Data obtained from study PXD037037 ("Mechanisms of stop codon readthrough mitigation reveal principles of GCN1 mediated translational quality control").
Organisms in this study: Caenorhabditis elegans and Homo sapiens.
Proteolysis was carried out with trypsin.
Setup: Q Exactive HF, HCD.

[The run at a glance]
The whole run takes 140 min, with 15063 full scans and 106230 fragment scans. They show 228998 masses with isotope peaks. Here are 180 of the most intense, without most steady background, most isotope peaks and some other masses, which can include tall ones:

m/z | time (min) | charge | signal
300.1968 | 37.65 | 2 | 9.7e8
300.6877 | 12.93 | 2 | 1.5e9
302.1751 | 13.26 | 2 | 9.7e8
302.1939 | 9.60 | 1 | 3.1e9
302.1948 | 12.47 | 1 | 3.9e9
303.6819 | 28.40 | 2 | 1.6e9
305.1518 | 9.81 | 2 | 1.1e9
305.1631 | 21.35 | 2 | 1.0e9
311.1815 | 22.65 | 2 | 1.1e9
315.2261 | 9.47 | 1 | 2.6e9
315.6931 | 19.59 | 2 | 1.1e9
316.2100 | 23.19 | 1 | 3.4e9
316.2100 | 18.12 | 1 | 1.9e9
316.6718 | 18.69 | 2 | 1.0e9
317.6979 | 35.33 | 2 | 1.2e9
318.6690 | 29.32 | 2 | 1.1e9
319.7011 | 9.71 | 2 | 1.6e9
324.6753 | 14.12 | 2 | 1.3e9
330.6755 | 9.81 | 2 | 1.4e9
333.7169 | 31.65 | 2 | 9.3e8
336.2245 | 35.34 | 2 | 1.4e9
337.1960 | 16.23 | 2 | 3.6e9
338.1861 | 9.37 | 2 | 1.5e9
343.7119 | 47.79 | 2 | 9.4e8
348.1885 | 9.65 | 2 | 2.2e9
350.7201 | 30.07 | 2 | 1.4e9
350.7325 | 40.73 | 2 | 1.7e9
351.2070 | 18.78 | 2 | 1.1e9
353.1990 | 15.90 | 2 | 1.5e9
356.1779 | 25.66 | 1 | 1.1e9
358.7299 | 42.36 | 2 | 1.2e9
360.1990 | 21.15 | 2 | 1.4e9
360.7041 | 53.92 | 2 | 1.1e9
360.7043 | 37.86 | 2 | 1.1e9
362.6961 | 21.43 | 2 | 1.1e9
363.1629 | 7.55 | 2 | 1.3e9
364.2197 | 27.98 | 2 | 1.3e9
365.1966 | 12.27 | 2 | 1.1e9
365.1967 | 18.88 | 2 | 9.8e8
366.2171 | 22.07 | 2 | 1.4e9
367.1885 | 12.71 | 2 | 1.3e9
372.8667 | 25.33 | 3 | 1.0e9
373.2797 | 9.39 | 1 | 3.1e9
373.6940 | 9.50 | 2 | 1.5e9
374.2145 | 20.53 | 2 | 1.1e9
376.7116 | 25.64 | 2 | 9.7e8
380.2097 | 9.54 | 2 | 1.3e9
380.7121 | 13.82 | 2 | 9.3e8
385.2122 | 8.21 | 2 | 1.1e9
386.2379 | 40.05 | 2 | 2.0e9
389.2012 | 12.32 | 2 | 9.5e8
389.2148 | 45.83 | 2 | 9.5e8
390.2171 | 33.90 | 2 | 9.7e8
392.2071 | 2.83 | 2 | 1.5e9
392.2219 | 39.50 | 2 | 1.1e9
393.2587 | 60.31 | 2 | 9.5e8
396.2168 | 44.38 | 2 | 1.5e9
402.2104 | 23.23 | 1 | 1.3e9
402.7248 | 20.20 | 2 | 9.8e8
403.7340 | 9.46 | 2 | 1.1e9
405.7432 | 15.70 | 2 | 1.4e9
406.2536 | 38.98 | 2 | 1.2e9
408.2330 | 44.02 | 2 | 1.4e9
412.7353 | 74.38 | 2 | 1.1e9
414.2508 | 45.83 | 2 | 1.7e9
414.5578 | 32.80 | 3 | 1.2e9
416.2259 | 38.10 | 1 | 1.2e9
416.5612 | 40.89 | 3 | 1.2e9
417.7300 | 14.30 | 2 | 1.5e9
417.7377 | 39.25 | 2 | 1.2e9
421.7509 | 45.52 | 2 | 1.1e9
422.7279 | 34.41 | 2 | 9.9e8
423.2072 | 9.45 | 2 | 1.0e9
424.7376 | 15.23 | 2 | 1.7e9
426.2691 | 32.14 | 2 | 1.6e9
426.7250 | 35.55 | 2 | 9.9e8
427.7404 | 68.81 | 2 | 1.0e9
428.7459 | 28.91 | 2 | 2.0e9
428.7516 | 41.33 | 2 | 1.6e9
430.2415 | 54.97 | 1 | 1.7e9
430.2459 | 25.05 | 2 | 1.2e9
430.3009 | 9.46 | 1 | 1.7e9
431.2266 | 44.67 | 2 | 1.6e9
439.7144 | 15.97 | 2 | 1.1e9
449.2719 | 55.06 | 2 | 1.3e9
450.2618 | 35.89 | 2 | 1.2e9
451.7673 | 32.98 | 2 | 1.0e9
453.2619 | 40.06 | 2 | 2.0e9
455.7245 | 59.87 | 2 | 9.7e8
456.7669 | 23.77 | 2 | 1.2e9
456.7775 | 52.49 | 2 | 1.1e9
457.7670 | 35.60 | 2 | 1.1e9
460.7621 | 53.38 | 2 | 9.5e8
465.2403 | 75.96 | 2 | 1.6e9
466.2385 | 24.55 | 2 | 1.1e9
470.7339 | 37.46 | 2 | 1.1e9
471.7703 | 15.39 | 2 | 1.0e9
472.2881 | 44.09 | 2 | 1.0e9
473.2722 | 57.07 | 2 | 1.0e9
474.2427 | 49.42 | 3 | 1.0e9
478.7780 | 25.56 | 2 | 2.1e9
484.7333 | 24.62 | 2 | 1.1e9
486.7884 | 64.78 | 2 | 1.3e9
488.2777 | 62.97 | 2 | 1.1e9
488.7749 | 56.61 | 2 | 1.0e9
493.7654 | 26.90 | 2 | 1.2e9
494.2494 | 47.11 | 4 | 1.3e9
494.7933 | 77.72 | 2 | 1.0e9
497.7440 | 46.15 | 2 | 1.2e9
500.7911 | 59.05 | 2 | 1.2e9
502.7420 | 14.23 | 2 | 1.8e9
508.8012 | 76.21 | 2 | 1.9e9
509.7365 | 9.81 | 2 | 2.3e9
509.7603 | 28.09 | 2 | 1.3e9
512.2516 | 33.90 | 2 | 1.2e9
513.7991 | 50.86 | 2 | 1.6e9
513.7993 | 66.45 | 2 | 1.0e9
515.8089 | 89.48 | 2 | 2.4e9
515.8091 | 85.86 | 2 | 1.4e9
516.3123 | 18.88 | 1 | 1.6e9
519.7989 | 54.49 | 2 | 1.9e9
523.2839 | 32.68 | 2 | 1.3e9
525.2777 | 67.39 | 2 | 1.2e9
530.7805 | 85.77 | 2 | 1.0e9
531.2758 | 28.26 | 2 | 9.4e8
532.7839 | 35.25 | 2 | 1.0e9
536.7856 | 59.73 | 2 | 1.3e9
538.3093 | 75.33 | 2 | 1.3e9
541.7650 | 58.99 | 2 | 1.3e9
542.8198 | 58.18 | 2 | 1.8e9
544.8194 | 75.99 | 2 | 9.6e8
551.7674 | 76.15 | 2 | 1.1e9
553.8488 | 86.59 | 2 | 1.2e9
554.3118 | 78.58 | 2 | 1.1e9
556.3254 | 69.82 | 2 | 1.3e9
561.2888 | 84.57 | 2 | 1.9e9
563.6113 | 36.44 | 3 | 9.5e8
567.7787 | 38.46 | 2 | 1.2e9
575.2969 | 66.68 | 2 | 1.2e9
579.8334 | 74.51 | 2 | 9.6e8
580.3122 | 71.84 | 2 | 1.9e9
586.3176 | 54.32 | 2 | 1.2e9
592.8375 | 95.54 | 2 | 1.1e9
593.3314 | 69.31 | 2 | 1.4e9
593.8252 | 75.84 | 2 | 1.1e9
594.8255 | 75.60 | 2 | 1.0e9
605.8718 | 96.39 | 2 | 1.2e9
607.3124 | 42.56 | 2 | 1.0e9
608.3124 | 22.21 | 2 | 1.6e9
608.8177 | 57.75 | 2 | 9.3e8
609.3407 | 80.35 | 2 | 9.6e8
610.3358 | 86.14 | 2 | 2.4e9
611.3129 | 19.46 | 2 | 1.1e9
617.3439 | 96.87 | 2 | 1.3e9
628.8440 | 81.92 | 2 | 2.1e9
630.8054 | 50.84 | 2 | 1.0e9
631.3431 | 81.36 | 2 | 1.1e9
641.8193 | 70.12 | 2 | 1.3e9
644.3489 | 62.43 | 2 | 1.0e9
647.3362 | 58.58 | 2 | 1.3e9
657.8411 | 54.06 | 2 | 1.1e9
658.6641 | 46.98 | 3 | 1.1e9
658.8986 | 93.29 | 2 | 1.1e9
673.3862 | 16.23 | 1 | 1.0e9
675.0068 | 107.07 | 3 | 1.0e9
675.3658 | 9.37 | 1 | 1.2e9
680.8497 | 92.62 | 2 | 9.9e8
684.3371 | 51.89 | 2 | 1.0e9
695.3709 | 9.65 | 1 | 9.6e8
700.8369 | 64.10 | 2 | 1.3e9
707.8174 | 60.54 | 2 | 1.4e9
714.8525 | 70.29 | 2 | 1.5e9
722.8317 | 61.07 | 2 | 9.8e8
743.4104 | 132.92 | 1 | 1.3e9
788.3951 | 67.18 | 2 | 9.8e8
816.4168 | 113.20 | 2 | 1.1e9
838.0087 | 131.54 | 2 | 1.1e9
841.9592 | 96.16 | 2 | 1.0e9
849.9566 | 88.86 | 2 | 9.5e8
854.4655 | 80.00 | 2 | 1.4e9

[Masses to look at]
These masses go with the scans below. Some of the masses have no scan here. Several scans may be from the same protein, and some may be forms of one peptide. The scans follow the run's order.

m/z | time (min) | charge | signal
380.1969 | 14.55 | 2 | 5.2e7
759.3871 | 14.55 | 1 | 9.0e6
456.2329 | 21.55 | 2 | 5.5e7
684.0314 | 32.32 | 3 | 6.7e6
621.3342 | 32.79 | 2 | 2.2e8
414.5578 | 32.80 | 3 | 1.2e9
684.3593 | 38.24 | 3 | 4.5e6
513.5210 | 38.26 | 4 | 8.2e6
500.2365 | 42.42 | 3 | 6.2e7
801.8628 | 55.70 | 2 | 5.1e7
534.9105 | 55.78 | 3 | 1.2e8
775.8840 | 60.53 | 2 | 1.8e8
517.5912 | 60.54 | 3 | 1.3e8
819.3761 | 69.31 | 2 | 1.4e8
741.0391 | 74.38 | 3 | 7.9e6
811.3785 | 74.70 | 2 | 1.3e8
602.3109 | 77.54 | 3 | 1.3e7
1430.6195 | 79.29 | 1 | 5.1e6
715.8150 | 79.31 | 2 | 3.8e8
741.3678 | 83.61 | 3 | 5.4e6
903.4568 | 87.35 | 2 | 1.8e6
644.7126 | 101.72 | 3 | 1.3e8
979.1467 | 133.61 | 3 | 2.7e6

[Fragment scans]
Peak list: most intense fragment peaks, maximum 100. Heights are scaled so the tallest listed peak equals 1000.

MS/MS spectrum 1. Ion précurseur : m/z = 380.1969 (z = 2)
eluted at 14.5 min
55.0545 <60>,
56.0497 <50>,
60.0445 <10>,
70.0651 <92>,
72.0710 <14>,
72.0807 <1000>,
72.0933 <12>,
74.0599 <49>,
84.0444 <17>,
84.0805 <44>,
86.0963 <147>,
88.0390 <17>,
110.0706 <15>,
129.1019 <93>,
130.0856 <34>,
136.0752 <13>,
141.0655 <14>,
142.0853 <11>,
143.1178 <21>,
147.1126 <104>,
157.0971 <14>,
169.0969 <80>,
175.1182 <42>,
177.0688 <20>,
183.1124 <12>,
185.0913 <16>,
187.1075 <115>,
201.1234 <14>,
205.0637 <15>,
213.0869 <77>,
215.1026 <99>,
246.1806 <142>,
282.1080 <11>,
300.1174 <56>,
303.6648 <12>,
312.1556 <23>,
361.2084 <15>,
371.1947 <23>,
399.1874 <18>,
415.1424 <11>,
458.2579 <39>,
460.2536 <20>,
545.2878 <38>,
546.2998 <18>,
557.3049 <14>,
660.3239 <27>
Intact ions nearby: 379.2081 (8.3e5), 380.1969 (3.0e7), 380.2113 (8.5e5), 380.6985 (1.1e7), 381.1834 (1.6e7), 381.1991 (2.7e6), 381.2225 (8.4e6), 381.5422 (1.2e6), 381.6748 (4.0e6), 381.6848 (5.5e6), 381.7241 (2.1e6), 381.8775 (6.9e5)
Annotated peaks: {"immonium S": 60.0445, "immonium P": 70.0651, "immonium V": 72.0807, "immonium K-NH3": 84.0805, "immonium D": 88.0390, "y1-H2O": 129.1019, "y1-NH3": 130.0856, "y1": 147.1126, "internal SP-CO": 157.0971, "internal SP": 185.0913, "a2": 187.1075, "internal PD": 213.0869, "b2": 215.1026, "y2": 246.1806, "internal DSP-H2O": 282.1080, "internal DSP": 300.1174, "internal PDV": 312.1556, "y3": 361.2084, "prec-H2O++": 371.1947, "b4": 399.1874, "internal DSPD": 415.1424, "y4": 458.2579, "y5": 545.2878, "y6": 660.3239}
Best match: VDSPDVK [confident]

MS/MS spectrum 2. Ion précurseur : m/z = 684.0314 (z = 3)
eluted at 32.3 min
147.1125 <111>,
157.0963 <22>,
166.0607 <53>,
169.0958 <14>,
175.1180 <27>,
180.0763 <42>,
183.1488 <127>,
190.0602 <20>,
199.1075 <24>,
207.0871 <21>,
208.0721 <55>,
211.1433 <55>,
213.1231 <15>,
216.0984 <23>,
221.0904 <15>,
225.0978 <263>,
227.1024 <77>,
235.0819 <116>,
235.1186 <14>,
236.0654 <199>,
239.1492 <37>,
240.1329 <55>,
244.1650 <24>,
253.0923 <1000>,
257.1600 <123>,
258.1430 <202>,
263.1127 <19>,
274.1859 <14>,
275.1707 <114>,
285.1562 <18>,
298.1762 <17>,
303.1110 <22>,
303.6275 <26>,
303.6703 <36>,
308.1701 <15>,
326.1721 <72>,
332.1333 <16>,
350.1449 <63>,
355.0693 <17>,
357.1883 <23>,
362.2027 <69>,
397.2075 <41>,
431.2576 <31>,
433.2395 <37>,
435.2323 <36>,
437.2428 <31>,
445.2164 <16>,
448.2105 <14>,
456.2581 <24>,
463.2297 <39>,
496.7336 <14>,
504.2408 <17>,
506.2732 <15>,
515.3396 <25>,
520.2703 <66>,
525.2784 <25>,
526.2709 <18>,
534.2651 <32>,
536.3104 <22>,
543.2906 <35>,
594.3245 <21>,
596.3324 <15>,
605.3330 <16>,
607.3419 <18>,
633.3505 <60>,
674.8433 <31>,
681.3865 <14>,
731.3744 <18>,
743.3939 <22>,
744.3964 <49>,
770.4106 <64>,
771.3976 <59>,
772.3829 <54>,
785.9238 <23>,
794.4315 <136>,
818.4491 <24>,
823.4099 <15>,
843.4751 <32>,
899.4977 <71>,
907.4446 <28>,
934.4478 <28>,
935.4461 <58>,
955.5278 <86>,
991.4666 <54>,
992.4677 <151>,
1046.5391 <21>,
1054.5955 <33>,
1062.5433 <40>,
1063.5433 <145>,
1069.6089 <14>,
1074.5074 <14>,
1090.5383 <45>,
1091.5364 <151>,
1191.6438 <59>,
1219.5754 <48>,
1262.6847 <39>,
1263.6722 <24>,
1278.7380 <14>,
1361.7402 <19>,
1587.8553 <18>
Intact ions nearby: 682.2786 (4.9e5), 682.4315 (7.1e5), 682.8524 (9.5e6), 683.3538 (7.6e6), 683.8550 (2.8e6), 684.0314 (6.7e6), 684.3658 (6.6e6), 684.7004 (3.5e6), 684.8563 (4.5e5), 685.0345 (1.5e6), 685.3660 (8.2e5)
Annotated peaks: {"y1": 147.1125, "internal PL-CO": 183.1488, "internal PE-CO": 199.1075, "internal PL": 211.1433, "internal SQ": 216.0984, "a2": 225.0978, "internal PE": 227.1024, "b2-H2O": 235.0819, "internal HP": 235.1186, "b2": 253.0923, "y2-H2O": 257.1600, "y2-NH3": 258.1430, "y2": 275.1707, "internal VAH": 308.1701, "internal PEV": 326.1721, "b3-H2O": 332.1333, "b3": 350.1449, "y3": 362.2027, "internal PEVA": 397.2075, "y4": 433.2395, "a4": 435.2323, "b4-H2O": 445.2164, "b4": 463.2297, "y5": 520.2703, "internal PEVAH": 534.2651, "internal PLPEV": 536.3104, "y10++": 596.3324, "internal PLPEVA": 607.3419, "y6": 633.3505, "y12++": 681.3865, "y7": 770.4106, "y14-NH3++": 785.9238, "y14++": 794.4315, "y16++": 899.4977, "y8": 955.5278, "y9": 1054.5955, "y11": 1262.6847, "y14": 1587.8553}
Best match: DHPLPEVAHVK[Carbamidomethyl]HLSASQK [probable]

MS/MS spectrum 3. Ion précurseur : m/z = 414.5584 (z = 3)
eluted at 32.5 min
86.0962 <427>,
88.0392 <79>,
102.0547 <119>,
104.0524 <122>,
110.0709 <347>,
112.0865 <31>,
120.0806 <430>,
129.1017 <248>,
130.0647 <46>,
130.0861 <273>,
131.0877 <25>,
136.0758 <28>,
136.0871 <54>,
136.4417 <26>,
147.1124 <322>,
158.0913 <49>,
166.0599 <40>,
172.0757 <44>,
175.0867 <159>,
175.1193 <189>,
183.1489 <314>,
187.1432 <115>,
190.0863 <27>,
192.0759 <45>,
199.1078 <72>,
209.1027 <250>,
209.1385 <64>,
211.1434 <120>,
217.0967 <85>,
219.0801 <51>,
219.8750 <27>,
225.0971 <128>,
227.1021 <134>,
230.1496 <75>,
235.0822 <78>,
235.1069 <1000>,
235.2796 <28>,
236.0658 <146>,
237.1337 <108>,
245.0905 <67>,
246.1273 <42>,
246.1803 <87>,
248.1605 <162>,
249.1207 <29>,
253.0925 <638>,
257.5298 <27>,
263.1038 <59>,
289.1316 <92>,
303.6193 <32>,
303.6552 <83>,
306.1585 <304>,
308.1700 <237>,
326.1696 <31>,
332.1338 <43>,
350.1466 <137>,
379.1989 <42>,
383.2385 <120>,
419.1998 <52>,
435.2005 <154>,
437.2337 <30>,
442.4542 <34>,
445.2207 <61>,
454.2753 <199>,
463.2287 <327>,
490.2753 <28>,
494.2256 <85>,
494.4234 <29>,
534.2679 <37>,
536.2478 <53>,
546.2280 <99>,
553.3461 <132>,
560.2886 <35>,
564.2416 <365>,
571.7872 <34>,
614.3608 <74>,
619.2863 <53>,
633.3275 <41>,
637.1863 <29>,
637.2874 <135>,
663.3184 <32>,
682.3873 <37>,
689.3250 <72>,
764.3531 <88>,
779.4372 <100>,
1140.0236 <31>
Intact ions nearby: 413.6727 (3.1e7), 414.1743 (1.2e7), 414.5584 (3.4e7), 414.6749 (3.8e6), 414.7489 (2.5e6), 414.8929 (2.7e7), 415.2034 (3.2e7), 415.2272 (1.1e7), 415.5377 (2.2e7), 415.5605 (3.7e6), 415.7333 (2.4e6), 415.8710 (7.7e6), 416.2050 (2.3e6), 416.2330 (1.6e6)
Compared with scan 2, the neutral mass is about 808.42 Da lighter. The peaks in common include scan 2's b2, b3, b4 and y1. Moved by the same mass: scan 2's y9 to 246.1803 (y2 here), y11 to 454.2753 (y4 here), y14 to 779.4372 (y7 here).
Annotated peaks: {"immonium L/I": 86.0962, "a1": 88.0392, "immonium E": 102.0547, "immonium H": 110.0709, "y1-H2O": 129.1017, "y1-NH3": 130.0861, "y1-NH3 iso1": 131.0877, "y1": 147.1124, "a2": 225.0971, "b2-H2O": 235.0822, "y2": 246.1803, "b2": 253.0925, "internal VAH": 308.1700, "internal PEV": 326.1696, "b3-H2O": 332.1338, "b3": 350.1466, "y3": 383.2385, "b4-H2O": 445.2207, "y4": 454.2753, "b4": 463.2287, "internal PEVAH": 534.2679, "y5": 553.3461, "b5": 560.2886, "y6": 682.3873, "b6": 689.3250, "y7": 779.4372}
Best match: DHPLPEVAHVK [confident]

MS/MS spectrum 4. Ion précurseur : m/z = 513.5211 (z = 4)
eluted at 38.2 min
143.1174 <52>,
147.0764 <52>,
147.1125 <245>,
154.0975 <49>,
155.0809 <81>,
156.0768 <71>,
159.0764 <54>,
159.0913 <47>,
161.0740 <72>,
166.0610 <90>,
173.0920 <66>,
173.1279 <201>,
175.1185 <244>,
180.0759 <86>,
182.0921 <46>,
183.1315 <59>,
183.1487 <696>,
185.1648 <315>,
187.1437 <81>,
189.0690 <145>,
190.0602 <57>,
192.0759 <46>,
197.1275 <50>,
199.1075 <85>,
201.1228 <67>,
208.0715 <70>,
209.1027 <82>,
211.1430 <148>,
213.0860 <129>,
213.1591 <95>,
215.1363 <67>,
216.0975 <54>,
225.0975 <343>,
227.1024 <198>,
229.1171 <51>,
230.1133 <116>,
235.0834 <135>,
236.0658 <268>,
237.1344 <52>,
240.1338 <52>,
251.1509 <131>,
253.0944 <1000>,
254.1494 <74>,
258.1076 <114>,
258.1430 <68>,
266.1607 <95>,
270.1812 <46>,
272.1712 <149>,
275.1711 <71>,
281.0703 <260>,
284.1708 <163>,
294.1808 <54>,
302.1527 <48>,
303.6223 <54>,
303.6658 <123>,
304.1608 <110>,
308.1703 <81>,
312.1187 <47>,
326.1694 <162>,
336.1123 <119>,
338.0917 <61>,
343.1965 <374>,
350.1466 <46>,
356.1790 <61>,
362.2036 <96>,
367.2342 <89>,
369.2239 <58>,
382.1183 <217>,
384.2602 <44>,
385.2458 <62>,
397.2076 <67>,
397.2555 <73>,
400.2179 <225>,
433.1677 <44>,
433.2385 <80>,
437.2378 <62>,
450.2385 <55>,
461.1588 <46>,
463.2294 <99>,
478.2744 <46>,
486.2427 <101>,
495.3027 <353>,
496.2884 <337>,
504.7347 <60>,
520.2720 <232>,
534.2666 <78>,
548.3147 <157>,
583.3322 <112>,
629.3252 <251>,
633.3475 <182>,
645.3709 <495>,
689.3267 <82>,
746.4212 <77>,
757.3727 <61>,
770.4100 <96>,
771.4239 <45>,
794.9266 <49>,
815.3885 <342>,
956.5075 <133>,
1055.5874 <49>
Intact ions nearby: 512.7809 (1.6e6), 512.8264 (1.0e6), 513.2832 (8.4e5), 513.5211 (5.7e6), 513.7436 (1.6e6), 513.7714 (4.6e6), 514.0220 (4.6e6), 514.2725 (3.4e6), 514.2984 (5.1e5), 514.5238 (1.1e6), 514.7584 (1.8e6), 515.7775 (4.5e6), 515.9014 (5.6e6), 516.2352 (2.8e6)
Compared with scan 2, this peptide measures about 0.98 Da heavier. The peaks in common include that scan's b4, y1, y2, y3, y4, y5, y6 and y7. Shifted by that mass, divided by the ion's charge: that scan's y8 to 956.5075, y9 to 1055.5874, y14++ to 794.9266.
Annotated peaks: {"y1": 147.1125, "y3-NH3++": 173.0920, "a2": 225.0975, "b2-H2O": 235.0834, "b2": 253.0944, "y2-NH3": 258.1430, "y2": 275.1711, "internal VAH": 308.1703, "internal PEV": 326.1694, "b3": 350.1466, "y3": 362.2036, "internal PEVA": 397.2076, "y4": 433.2385, "internal PLPE": 437.2378, "b4": 463.2294, "y5": 520.2720, "internal PEVAH": 534.2666, "y6": 633.3475, "b6": 689.3267, "y7": 770.4100, "y14++": 794.9266, "y8": 956.5075, "y9": 1055.5874}
Best match: DHPLPEVAHVK[Carboxymethyl]HLSASQK [likely]

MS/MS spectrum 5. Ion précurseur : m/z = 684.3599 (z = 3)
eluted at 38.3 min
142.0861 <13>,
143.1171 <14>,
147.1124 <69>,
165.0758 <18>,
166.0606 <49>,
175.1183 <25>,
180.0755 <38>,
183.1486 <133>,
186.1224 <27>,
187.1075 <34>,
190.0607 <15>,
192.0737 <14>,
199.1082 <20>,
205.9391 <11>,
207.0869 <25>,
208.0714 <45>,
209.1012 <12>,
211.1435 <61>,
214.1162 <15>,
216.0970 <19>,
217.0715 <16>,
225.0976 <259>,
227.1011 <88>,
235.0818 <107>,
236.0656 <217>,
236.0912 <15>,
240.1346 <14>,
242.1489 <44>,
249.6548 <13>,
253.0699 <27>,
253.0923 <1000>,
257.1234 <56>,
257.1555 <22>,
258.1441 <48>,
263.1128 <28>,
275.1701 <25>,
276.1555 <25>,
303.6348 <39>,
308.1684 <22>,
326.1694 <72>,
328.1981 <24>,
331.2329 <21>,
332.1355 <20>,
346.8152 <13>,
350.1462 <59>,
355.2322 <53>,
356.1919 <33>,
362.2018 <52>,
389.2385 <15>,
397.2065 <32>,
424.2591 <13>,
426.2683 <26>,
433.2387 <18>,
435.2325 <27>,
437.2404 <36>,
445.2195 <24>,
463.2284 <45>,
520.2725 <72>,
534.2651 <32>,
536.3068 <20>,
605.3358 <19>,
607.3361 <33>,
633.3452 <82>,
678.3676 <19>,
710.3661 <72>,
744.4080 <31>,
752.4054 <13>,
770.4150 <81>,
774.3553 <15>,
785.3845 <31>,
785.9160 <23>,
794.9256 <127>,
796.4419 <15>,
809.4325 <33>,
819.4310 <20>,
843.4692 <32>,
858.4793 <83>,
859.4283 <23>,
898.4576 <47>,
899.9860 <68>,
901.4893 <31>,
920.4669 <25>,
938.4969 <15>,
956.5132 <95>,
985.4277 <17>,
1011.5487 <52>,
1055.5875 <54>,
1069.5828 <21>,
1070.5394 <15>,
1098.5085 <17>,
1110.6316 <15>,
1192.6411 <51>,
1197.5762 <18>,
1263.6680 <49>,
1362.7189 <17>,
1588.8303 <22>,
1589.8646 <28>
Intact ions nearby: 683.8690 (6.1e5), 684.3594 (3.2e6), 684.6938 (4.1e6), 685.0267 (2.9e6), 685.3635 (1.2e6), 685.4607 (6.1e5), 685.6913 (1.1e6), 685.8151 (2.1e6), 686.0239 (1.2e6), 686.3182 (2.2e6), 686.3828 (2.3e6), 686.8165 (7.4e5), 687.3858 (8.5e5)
Against scan 2, this peptide measures about 0.99 Da heavier. The peaks in common include that scan's b3, b4, y1, y2, y3, y4, y5 and y7. Moved by the same mass, divided by the ion's charge: that scan's y8 to 956.5132, y9 to 1055.5875, y11 to 1263.6680, y14 to 1588.8303, y14++ to 794.9256.
Annotated peaks: {"y1": 147.1124, "internal PL-CO": 183.1486, "internal PE-CO": 199.1082, "internal AH": 209.1012, "internal PL": 211.1435, "internal SQ": 216.0970, "a2": 225.0976, "internal PE": 227.1011, "b2-H2O": 235.0818, "b2": 253.0923, "y2-NH3": 258.1441, "y2": 275.1701, "internal VAH": 308.1684, "internal PEV": 326.1694, "b3-H2O": 332.1355, "b3": 350.1462, "y3": 362.2018, "internal PEVA": 397.2065, "y4": 433.2387, "a4": 435.2325, "internal PLPE": 437.2404, "b4-H2O": 445.2195, "b4": 463.2284, "y5": 520.2725, "internal PEVAH": 534.2651, "internal PLPEV": 536.3068, "y7-H2O": 752.4054, "y7": 770.4150, "y14-H2O++": 785.9160, "y14++": 794.9256, "b8": 859.4283, "y16++": 899.9860, "y8-H2O": 938.4969, "y8": 956.5132, "y9": 1055.5875, "y10": 1192.6411, "y11": 1263.6680, "y14": 1588.8303}
Best match: DHPLPEVAHVK[Carboxymethyl]HLSASQK [likely]

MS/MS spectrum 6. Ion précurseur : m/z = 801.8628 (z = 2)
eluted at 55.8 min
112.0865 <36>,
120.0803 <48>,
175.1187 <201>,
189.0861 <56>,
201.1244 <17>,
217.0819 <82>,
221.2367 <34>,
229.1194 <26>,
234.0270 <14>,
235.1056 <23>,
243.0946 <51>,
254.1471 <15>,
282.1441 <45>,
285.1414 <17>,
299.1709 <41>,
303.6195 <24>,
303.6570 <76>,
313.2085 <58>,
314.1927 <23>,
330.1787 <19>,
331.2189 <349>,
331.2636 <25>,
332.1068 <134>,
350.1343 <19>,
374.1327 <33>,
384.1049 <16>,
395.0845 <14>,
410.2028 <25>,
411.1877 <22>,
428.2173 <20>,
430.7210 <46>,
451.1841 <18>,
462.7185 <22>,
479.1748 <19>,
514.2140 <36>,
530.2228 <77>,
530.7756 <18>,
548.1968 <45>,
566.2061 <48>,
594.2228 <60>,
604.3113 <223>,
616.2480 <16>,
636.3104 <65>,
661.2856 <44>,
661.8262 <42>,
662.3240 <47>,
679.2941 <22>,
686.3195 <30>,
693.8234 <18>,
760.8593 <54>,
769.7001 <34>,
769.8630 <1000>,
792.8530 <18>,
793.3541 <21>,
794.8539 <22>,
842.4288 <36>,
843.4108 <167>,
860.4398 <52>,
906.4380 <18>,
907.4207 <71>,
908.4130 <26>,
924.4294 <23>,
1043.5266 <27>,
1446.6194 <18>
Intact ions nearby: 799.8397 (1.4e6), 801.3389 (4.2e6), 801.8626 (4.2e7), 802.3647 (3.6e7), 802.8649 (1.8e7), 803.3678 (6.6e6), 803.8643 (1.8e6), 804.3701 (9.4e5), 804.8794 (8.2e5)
Annotated peaks: {"immonium R-NH3": 112.0865, "immonium F": 120.0803, "y1": 175.1187, "a2": 189.0861, "b2": 217.0819, "y2-H2O": 313.2085, "y2-NH3": 314.1927, "y2": 331.2189, "b3": 332.1068, "internal DFS": 350.1343, "y7-CH4SO++": 430.7210, "y7++": 462.7185, "b4": 479.1748, "b5-H2O": 548.1968, "b5": 566.2061, "internal PAYM[Oxidation]D": 594.2228, "y10-CH4SO++": 604.3113, "y10++": 636.3104, "b6-H2O": 661.2856, "y11-CH4SO++": 661.8262, "y11-CH4SO++ iso1": 662.3240, "b6": 679.2941, "y11++": 693.8234, "prec-CH4SO++": 769.8630, "prec-H2O++": 792.8530, "prec-NH3++": 793.3541, "y7": 924.4294}
Best match: SEDFSLPAYM[Oxidation]DRR [confident]

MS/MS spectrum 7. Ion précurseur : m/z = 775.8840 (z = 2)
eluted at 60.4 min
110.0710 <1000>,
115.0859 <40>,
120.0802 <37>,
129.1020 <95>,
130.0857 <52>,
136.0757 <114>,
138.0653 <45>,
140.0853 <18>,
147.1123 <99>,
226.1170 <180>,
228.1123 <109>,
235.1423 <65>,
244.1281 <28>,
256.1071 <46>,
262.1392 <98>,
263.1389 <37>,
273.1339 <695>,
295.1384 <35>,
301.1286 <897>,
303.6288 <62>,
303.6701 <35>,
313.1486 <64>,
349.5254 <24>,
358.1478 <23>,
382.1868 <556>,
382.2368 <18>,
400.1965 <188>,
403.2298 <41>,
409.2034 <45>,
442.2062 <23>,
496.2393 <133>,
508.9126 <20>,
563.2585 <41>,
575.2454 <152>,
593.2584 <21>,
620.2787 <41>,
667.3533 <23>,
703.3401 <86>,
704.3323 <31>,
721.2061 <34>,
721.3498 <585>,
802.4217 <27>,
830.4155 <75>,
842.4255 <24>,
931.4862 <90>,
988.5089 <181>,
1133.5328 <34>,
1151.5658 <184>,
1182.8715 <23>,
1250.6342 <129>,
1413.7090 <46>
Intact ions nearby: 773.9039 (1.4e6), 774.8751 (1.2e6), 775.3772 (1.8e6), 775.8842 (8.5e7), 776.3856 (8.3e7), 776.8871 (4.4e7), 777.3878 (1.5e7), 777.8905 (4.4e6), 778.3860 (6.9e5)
Annotated peaks: {"immonium H": 110.0710, "immonium F": 120.0802, "y1-H2O": 129.1020, "y1-NH3": 130.0857, "immonium Y": 136.0757, "y1": 147.1123, "internal PQ": 226.1170, "internal YV-CO": 235.1423, "y2-H2O": 244.1281, "y2": 262.1392, "internal YV": 263.1389, "a2": 273.1339, "internal PQS-H2O": 295.1384, "b2": 301.1286, "internal PQS": 313.1486, "b3-H2O": 382.1868, "b3": 400.1965, "y3": 409.2034, "y4": 496.2393, "b4": 563.2585, "internal PQSFD": 575.2454, "b5": 620.2787, "y6-H2O": 703.3401, "y6": 721.3498, "a7": 802.4217, "b7": 830.4155, "y8": 931.4862, "y9": 988.5089, "y10": 1151.5658, "y11": 1250.6342, "y12": 1413.7090}
Best match: HYVYGPLPQSFDK [confident]

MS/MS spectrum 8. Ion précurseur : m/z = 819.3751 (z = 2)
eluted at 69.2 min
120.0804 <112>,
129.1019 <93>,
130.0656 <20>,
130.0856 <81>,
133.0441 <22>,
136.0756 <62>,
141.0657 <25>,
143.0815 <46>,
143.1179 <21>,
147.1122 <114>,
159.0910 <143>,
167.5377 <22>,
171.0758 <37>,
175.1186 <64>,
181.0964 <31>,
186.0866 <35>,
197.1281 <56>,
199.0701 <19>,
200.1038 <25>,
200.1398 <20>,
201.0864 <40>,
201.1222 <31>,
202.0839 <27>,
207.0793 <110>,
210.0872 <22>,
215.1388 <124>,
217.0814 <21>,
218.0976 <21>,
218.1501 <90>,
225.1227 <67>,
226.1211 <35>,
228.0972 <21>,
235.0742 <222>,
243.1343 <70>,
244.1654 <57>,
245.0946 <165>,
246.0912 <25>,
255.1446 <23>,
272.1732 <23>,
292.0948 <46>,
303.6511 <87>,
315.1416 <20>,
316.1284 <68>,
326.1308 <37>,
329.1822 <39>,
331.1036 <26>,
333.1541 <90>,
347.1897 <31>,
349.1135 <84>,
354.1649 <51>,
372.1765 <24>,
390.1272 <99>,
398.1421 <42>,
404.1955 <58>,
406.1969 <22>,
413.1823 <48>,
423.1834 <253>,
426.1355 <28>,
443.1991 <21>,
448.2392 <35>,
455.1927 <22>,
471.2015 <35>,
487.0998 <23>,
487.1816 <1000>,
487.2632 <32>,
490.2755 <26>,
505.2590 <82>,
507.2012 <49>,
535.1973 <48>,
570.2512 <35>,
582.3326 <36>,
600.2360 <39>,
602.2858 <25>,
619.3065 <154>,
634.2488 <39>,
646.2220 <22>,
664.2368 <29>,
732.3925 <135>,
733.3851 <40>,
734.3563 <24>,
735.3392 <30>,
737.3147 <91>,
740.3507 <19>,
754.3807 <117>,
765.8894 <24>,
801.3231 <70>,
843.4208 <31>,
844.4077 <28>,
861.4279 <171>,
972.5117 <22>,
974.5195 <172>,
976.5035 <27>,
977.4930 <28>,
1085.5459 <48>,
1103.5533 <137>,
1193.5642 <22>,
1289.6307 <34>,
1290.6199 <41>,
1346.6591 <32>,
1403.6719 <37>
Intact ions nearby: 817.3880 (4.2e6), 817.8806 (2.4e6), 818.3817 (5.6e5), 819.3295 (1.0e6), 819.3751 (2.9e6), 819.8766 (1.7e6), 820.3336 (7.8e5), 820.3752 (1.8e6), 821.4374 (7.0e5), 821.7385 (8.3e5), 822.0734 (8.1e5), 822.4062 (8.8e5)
Annotated peaks: {"y1-H2O": 129.1019, "y1-NH3": 130.0856, "y1": 147.1122, "immonium W": 159.0910, "b2-CH4SO": 171.0758, "y2-H2O": 200.1398, "y2-NH3": 201.1222, "a2": 207.0793, "y2": 218.1501, "b3-CH4SO": 228.0972, "b2": 235.0742, "b3": 292.0948, "y3-H2O": 329.1822, "b4-H2O": 331.1036, "y3": 347.1897, "b4": 349.1135, "internal ELE-H2O": 354.1649, "internal ELE": 372.1765, "y4": 448.2392, "y5": 505.2590, "a5": 507.2012, "b5": 535.1973, "b6-CH4SO": 600.2360, "y6": 619.3065, "b6-H2O": 646.2220, "b6": 664.2368, "y7": 732.3925, "y8-H2O": 843.4208, "y8-NH3": 844.4077, "y8": 861.4279, "y9": 974.5195, "y10-H2O": 1085.5459, "y10": 1103.5533, "y11": 1289.6307, "y12": 1346.6591, "y13": 1403.6719}
Best match: M[Oxidation]SGGWELELNGTEAK [confident]

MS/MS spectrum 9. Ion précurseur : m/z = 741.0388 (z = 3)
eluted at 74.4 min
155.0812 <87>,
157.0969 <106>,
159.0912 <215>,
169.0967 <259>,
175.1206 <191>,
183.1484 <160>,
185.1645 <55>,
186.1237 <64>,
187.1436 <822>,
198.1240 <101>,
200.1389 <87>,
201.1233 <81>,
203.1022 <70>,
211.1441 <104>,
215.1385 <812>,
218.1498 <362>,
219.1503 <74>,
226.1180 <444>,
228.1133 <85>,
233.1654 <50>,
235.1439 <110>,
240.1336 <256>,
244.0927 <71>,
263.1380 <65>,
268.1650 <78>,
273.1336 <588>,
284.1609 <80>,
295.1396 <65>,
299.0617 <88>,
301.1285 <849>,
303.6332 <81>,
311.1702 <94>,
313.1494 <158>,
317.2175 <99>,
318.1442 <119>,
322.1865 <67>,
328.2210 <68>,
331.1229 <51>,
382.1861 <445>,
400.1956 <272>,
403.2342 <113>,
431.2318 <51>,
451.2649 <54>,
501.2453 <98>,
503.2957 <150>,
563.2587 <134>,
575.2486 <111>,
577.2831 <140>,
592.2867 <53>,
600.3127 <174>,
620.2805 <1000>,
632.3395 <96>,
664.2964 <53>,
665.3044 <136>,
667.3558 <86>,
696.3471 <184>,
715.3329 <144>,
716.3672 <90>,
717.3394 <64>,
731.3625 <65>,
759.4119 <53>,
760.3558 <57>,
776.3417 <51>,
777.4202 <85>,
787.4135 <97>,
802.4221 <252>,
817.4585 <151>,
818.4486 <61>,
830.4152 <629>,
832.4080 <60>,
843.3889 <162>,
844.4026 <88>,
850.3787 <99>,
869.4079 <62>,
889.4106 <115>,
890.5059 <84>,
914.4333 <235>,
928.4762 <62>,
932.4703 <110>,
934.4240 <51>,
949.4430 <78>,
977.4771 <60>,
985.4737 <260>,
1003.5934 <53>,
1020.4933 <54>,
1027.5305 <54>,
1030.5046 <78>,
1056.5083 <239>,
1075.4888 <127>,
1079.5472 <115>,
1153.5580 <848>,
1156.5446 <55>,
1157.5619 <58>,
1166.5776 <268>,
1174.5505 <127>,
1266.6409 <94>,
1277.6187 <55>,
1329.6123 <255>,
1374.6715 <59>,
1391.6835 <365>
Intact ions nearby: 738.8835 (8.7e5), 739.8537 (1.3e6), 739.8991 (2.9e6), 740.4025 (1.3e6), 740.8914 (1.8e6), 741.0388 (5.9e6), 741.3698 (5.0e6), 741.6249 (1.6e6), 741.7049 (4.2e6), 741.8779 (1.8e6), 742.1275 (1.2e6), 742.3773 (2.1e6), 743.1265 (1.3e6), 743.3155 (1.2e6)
Relative to scan 7, the neutral mass is about 670.34 Da heavier. The peaks in common include scan 7's b2, b3, b4, b5 and b7. Shifted by that mass: scan 7's y1 to 817.4585 (y6 here), y2 to 932.4703 (y7 here), y3 to 1079.5472 (y8 here), y4 to 1166.5776 (y9 here), y6 to 1391.6835 (y11 here).
Annotated peaks: {"immonium W": 159.0912, "y2-H2O": 200.1389, "y2-NH3": 201.1233, "y2": 218.1498, "internal GPL": 268.1650, "a2": 273.1336, "internal PQS-H2O": 295.1396, "b2": 301.1285, "internal PQS": 313.1494, "y3": 317.2175, "internal YGP": 318.1442, "b3-H2O": 382.1861, "b3": 400.1956, "internal K[Carbamidomethyl]EW": 501.2453, "y4": 503.2957, "b4": 563.2587, "a5": 592.2867, "internal K[Carbamidomethyl]EWV": 600.3127, "b5": 620.2805, "y5": 632.3395, "y11++": 696.3471, "b6": 717.3394, "internal PQSFDK[Carbamidomethyl]": 760.3558, "a7": 802.4221, "y6": 817.4585, "b7": 830.4152, "y7": 932.4703, "y8": 1079.5472, "y9": 1166.5776, "y10-NH3": 1277.6187, "y11-NH3": 1374.6715, "y11": 1391.6835}
Best match: HYVYGPLPQSFDK[Carbamidomethyl]EWVAK [likely]

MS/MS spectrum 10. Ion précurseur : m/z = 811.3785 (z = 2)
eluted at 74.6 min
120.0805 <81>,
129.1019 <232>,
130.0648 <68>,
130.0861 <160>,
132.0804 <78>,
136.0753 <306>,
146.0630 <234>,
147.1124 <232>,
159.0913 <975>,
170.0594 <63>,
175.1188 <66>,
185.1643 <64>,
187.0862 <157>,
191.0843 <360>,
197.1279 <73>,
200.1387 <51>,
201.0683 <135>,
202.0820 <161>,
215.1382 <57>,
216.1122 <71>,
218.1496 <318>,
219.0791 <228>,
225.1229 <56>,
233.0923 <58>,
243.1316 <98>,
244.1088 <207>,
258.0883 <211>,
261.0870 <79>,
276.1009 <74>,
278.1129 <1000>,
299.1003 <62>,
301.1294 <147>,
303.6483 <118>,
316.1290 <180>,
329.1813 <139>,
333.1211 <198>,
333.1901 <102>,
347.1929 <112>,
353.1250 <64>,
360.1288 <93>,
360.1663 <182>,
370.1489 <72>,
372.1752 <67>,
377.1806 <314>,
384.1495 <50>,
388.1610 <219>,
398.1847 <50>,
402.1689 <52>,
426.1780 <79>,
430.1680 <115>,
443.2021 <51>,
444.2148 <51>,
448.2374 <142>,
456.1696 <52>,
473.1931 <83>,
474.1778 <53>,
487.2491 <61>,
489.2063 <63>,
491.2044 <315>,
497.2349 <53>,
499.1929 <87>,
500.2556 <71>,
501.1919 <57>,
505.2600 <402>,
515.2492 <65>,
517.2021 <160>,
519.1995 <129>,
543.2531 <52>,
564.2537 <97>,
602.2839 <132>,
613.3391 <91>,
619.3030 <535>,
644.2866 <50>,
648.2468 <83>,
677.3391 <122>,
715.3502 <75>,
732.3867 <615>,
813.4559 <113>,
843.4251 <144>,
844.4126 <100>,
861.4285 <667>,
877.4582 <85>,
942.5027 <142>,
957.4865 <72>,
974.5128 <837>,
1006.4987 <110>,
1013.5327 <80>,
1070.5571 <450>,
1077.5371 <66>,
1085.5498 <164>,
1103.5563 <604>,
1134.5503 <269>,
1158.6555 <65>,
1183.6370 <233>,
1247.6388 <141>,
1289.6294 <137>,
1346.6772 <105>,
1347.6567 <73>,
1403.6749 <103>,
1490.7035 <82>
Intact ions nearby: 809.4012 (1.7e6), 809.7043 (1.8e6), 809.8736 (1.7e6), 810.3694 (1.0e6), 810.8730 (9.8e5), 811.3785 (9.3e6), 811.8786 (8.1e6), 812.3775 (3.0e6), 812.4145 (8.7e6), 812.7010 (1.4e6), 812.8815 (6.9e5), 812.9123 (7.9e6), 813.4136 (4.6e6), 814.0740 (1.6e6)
Relative to scan 8, this peptide measures about 15.99 Da lighter. Recurring here: scan 8's y5, y6, y7, y8, y9, y10, y11 and y13. Shifted by that mass: that scan's b2 to 219.0791, b3 to 276.1009, b4 to 333.1211, b5 to 519.1995, b6 to 648.2468.
Annotated peaks: {"y1-H2O": 129.1019, "y1-NH3": 130.0861, "y1": 147.1124, "immonium W": 159.0913, "a2": 191.0843, "y2-H2O": 200.1387, "b2-H2O": 201.0683, "internal SGG": 202.0820, "internal EL-CO": 215.1382, "internal GW-CO": 216.1122, "y2": 218.1496, "b2": 219.0791, "internal EL-H2O": 225.1229, "internal EL": 243.1316, "internal GW": 244.1088, "b3-H2O": 258.0883, "b3": 276.1009, "internal GGW": 301.1294, "internal WE": 316.1290, "y3-H2O": 329.1813, "b4": 333.1211, "y3": 347.1929, "internal ELE": 372.1752, "internal SGGW": 388.1610, "internal GGWE": 430.1680, "y4": 448.2374, "y5-H2O": 487.2491, "a5": 491.2044, "b5-H2O": 501.1919, "y5": 505.2600, "b5": 519.1995, "y6": 619.3030, "b6": 648.2468, "y7": 732.3867, "y8-H2O": 843.4251, "y8": 861.4285, "y9-NH3": 957.4865, "y9": 974.5128, "y10-H2O": 1085.5498, "y10": 1103.5563, "y11": 1289.6294, "y13": 1403.6749, "y14": 1490.7035}
Best match: MSGGWELELNGTEAK [confident]

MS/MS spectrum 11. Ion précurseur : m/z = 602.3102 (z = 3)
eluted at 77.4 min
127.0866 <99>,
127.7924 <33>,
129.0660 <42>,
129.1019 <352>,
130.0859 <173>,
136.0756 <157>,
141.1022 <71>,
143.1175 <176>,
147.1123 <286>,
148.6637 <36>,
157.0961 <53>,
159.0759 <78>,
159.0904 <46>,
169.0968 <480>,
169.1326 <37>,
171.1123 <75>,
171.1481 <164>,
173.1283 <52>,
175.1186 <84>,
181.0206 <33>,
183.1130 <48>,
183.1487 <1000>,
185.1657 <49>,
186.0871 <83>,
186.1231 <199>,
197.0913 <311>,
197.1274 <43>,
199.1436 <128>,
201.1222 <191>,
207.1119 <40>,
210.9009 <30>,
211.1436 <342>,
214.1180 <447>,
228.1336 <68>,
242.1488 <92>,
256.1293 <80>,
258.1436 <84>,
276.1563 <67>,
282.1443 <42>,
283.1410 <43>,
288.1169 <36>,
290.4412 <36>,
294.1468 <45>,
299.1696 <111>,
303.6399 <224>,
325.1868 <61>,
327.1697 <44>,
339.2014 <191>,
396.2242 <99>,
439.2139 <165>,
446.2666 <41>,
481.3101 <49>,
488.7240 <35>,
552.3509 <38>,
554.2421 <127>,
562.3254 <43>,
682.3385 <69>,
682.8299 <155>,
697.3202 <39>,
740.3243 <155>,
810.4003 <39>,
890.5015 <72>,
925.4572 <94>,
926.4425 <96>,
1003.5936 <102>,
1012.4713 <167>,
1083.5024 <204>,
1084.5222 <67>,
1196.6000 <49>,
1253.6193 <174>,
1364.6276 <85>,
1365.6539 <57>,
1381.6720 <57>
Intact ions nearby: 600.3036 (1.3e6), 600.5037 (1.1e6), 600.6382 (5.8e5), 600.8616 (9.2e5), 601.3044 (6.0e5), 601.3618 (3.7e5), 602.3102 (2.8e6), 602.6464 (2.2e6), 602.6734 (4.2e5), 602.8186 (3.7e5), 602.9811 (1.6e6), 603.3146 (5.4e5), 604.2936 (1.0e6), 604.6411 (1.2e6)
Annotated peaks: {"y1-H2O": 129.1019, "y1-NH3": 130.0859, "immonium Y": 136.0756, "y1": 147.1123, "immonium W": 159.0904, "a2": 186.1231, "b2-NH3": 197.0913, "b2": 214.1180, "internal GLA": 242.1488, "y2-H2O": 258.1436, "y2": 276.1563, "b3-NH3": 294.1468, "internal IQG": 299.1696, "internal NPI": 325.1868, "internal PIQ": 339.2014, "internal PIQG": 396.2242, "y3": 439.2139, "y4": 554.2421, "y11-H2O++": 682.3385, "y11-NH3++": 682.8299, "y5": 740.3243, "y6": 925.4572, "y7": 1012.4713, "y8": 1083.5024, "y9": 1196.6000, "y10": 1253.6193, "y11-NH3": 1364.6276, "y11": 1381.6720}
Best match: VNPIQGLASK[Carbamidomethyl]WDYEK [probable]

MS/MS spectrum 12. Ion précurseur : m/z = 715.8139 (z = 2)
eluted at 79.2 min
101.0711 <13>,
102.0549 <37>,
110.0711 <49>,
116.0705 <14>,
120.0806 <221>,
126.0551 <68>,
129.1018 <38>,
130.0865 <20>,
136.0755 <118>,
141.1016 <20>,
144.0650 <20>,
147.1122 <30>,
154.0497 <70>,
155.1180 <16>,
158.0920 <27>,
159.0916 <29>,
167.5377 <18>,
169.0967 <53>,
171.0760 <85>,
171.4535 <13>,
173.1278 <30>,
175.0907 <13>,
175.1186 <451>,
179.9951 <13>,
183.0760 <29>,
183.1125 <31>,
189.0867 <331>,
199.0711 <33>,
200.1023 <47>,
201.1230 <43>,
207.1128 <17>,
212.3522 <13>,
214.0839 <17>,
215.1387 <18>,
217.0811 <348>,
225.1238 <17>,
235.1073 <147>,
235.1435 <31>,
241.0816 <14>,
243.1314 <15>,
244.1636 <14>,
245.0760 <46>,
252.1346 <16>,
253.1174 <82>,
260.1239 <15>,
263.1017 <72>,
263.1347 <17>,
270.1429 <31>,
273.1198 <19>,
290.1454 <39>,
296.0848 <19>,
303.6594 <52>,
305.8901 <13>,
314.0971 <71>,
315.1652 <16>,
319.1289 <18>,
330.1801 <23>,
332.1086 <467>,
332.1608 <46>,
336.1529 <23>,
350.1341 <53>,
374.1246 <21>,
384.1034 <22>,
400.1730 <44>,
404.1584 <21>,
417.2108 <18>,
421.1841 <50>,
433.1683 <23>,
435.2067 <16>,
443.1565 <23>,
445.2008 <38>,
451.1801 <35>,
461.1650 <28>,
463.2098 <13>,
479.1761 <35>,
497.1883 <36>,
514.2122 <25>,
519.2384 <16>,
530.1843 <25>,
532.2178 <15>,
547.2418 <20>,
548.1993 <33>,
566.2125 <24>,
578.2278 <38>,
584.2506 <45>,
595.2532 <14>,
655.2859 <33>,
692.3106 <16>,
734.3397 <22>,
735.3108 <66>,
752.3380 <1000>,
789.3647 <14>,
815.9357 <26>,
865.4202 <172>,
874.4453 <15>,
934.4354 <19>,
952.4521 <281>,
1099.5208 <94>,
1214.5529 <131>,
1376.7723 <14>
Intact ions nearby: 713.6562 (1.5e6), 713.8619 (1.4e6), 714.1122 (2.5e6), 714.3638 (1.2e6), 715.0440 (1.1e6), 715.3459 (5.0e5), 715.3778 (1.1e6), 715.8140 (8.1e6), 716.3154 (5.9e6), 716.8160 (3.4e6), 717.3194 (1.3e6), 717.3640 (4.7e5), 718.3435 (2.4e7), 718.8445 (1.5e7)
Compared with scan 6, the neutral mass is about 172.10 Da lighter. Recurring here: scan 6's b2, b3, b4, b5 and y1. Moved by the same mass: that scan's y7 to 752.3380 (y6 here).
Annotated peaks: {"immonium E": 102.0549, "immonium F": 120.0806, "immonium Y": 136.0755, "internal PA-CO": 141.1016, "y1-NH3": 158.0920, "internal PA": 169.0967, "internal SL-CO": 173.1278, "y1": 175.1186, "internal SL-H2O": 183.1125, "a2": 189.0867, "b2-H2O": 199.0711, "internal SL": 201.1230, "internal FS-CO": 207.1128, "b2": 217.0811, "internal FS": 235.1073, "internal ED": 245.0760, "internal DF": 263.1017, "y2-NH3": 273.1198, "y2": 290.1454, "b3-H2O": 314.0971, "b3": 332.1086, "internal PAY": 332.1608, "internal DFS": 350.1341, "y3-NH3": 404.1584, "y3": 421.1841, "a4": 451.1801, "b4-H2O": 461.1650, "b4": 479.1761, "b5-H2O": 548.1993, "b5": 566.2125, "internal PAYMD": 578.2278, "y4": 584.2506, "y5": 655.2859, "y6-NH3": 735.3108, "y6": 752.3380, "y7": 865.4202, "y8-H2O": 934.4354, "y8": 952.4521, "y9": 1099.5208, "y10": 1214.5529}
Best match: SEDFSLPAYMDR [confident]

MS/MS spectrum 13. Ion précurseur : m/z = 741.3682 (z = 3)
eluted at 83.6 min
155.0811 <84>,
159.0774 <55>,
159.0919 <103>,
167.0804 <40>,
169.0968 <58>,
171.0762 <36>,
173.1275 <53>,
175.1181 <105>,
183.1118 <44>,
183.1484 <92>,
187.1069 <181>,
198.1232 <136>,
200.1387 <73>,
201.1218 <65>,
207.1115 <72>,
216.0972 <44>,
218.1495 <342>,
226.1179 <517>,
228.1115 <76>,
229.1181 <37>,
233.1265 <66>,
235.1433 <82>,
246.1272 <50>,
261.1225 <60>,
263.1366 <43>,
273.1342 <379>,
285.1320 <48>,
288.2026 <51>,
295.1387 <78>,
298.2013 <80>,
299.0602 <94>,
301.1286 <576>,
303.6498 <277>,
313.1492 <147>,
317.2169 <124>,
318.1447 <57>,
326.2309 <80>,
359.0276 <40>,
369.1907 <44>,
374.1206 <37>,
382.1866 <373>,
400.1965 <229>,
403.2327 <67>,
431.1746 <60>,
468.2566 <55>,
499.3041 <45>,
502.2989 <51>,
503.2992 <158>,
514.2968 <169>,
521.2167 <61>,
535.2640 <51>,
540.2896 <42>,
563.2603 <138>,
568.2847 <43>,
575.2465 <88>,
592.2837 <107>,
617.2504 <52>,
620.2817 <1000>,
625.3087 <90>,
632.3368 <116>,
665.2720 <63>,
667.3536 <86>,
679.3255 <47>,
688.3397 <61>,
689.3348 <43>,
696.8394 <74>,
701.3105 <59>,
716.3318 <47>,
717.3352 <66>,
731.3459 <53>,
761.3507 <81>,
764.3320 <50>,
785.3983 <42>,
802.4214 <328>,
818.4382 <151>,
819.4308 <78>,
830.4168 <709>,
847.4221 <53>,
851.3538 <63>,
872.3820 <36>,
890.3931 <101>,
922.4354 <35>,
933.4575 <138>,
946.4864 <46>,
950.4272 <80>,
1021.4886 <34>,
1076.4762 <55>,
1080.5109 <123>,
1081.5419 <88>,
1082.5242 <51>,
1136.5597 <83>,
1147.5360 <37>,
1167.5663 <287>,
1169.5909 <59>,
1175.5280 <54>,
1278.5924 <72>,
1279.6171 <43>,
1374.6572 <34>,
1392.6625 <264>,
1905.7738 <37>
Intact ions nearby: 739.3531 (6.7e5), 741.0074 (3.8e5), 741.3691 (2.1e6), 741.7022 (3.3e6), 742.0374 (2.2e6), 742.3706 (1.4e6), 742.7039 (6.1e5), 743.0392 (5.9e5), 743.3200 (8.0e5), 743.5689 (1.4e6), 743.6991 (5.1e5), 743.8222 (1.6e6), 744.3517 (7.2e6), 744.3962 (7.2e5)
Relative to scan 7, the neutral mass is about 671.33 Da heavier. Shared peaks include that scan's b2, b3, b4, b5 and b7. Shifted by that mass: scan 7's y1 to 818.4382 (y6 here), y2 to 933.4575 (y7 here), y4 to 1167.5663 (y9 here), y6 to 1392.6625 (y11 here).
Annotated peaks: {"internal GP": 155.0811, "immonium W": 159.0919, "internal PQ-CO": 198.1232, "y2-H2O": 200.1387, "y2-NH3": 201.1218, "internal QS": 216.0972, "y2": 218.1495, "internal PQ": 226.1179, "internal YV-CO": 235.1433, "internal YV": 263.1366, "a2": 273.1342, "internal PQS-H2O": 295.1387, "b2": 301.1286, "internal PQS": 313.1492, "y3": 317.2169, "internal YGP": 318.1447, "b3-H2O": 382.1866, "b3": 400.1965, "internal DK[Carboxymethyl]E": 431.1746, "y4": 503.2992, "a4": 535.2640, "b4": 563.2603, "internal PQSFD": 575.2465, "a5": 592.2837, "internal DK[Carboxymethyl]EW": 617.2504, "b5": 620.2817, "y5": 632.3368, "a6": 689.3348, "y11++": 696.8394, "b6": 717.3352, "a7": 802.4214, "y6": 818.4382, "b7": 830.4168, "y7": 933.4575, "y9": 1167.5663, "y10-NH3": 1278.5924, "y11-H2O": 1374.6572, "y11": 1392.6625}
Best match: HYVYGPLPQSFDK[Carboxymethyl]EWVAK [likely]

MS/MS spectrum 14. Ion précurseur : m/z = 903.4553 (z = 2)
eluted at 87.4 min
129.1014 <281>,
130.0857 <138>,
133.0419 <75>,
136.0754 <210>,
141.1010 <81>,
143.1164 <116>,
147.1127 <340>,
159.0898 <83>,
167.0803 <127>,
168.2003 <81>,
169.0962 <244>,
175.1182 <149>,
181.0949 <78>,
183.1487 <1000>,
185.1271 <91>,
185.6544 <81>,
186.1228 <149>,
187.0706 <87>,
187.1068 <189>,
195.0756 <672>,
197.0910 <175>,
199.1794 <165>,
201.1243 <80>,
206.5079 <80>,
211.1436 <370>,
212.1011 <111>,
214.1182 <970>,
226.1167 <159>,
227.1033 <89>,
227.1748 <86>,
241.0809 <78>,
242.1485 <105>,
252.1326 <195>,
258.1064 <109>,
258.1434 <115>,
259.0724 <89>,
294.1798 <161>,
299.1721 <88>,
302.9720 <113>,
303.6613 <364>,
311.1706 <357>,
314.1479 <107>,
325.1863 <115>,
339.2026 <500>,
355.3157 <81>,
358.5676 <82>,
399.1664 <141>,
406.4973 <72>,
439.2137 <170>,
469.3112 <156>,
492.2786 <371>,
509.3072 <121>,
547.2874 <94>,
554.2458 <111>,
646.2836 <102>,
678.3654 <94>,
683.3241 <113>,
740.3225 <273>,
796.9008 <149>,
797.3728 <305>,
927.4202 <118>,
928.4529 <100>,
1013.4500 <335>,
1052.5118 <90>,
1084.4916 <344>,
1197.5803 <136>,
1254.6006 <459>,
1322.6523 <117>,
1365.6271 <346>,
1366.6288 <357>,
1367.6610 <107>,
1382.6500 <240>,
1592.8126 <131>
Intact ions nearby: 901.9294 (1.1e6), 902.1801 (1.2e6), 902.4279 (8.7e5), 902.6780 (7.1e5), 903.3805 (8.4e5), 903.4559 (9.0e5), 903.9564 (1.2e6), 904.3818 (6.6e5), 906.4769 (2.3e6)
Relative to scan 11, this peptide measures about 0.99 Da heavier. The peaks in common include scan 11's b2, y1, y3, y4 and y5. Shifted by that mass: scan 11's y7 to 1013.4500, y8 to 1084.4916, y9 to 1197.5803, y10 to 1254.6006, y11 to 1382.6500.
Annotated peaks: {"y1-H2O": 129.1014, "y1-NH3": 130.0857, "immonium Y": 136.0754, "y1": 147.1127, "immonium W": 159.0898, "a2": 186.1228, "b2-NH3": 197.0910, "b2": 214.1182, "internal GLA": 242.1485, "y2-H2O": 258.1434, "internal IQG": 299.1721, "b3": 311.1706, "internal NPI": 325.1863, "internal PIQ": 339.2026, "y3": 439.2137, "internal PIQGL": 509.3072, "y4": 554.2458, "y11-NH3++": 683.3241, "y5": 740.3225, "y13++": 796.9008, "y7": 1013.4500, "y8": 1084.4916, "y9": 1197.5803, "y10": 1254.6006, "y11-NH3": 1365.6271, "y11-NH3 iso1": 1366.6288, "y11": 1382.6500, "y13": 1592.8126}
Best match: VNPIQGLASK[Carboxymethyl]WDYEK [likely]

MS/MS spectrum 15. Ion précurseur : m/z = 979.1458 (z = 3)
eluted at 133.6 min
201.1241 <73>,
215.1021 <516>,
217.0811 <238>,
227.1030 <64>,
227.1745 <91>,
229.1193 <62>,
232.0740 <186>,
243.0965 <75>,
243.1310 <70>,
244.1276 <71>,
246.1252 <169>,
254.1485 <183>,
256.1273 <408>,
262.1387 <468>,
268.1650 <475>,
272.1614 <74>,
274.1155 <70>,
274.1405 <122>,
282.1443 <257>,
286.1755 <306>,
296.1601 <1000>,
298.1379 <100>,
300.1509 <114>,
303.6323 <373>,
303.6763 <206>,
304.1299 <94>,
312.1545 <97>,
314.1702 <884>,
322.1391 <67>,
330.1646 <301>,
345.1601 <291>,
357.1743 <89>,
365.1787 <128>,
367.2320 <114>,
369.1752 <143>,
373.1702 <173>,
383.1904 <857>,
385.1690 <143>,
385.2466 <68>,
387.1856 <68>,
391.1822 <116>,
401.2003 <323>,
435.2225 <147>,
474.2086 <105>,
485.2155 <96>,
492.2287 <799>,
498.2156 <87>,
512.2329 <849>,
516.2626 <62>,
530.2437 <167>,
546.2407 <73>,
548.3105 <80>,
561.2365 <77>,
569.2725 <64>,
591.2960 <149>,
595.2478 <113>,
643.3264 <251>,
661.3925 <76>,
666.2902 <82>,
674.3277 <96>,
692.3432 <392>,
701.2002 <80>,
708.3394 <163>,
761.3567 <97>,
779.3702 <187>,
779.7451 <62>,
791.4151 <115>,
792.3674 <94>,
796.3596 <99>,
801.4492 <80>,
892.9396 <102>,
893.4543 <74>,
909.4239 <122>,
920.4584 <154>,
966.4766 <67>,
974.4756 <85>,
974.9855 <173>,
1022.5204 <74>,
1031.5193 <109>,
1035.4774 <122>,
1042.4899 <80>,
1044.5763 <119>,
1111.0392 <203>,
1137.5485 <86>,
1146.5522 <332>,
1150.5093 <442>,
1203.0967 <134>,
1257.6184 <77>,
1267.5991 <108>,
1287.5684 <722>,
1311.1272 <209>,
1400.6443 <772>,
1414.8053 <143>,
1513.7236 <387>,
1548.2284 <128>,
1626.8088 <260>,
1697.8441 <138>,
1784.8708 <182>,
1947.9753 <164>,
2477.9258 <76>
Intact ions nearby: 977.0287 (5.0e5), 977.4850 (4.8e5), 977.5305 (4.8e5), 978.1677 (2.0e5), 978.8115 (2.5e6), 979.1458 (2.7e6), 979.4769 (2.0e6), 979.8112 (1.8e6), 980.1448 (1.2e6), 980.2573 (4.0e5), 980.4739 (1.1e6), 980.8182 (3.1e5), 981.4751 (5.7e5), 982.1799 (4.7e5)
Annotated peaks: nothing assigned
Best match: unidentified

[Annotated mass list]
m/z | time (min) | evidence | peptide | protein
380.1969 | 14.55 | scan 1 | VDSPDVK | HDGFL2
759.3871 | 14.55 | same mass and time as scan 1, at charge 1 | VDSPDVK | HDGFL2
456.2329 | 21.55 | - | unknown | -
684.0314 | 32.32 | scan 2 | DHPLPEVAHVK[Carbamidomethyl]HLSASQK | COX4I1
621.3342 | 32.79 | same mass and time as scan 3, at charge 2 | DHPLPEVAHVK | COX4I1
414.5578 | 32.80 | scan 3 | DHPLPEVAHVK | COX4I1
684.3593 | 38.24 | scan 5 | DHPLPEVAHVK[Carboxymethyl]HLSASQK (uncertain) | COX4I1, if the peptide is right
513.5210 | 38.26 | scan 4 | DHPLPEVAHVK[Carboxymethyl]HLSASQK (uncertain) | COX4I1, if the peptide is right
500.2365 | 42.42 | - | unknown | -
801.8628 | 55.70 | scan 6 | SEDFSLPAYM[Oxidation]DRR | COX4I1
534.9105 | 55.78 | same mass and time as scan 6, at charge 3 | SEDFSLPAYM[Oxidation]DRR | COX4I1
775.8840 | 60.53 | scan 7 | HYVYGPLPQSFDK | COX4I1
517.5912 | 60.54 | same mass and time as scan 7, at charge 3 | HYVYGPLPQSFDK | COX4I1
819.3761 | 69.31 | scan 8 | M[Oxidation]SGGWELELNGTEAK | C1QBP
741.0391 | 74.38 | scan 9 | HYVYGPLPQSFDK[Carbamidomethyl]EWVAK (uncertain) | COX4I1, if the peptide is right
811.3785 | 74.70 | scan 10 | MSGGWELELNGTEAK | C1QBP
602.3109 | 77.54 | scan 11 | VNPIQGLASK[Carbamidomethyl]WDYEK | COX4I1
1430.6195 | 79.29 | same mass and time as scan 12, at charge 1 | SEDFSLPAYMDR | COX4I1
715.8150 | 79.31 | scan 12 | SEDFSLPAYMDR | COX4I1
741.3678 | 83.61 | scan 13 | HYVYGPLPQSFDK[Carboxymethyl]EWVAK (uncertain) | COX4I1, if the peptide is right
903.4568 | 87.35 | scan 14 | VNPIQGLASK[Carboxymethyl]WDYEK (uncertain) | COX4I1, if the peptide is right
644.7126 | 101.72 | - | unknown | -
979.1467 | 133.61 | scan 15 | unknown | -

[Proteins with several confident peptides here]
- Scans 2, 3, 6, 7, 11 and 12: 6 peptides of Cytochrome c oxidase subunit 4 isoform 1, mitochondrial (COX4I1, P13073, Homo sapiens). These scans cover residues 30-60, 123-135 and 150-164 of its 169 residues. Scans 4, 5, 9, 13 and 14 may belong here too.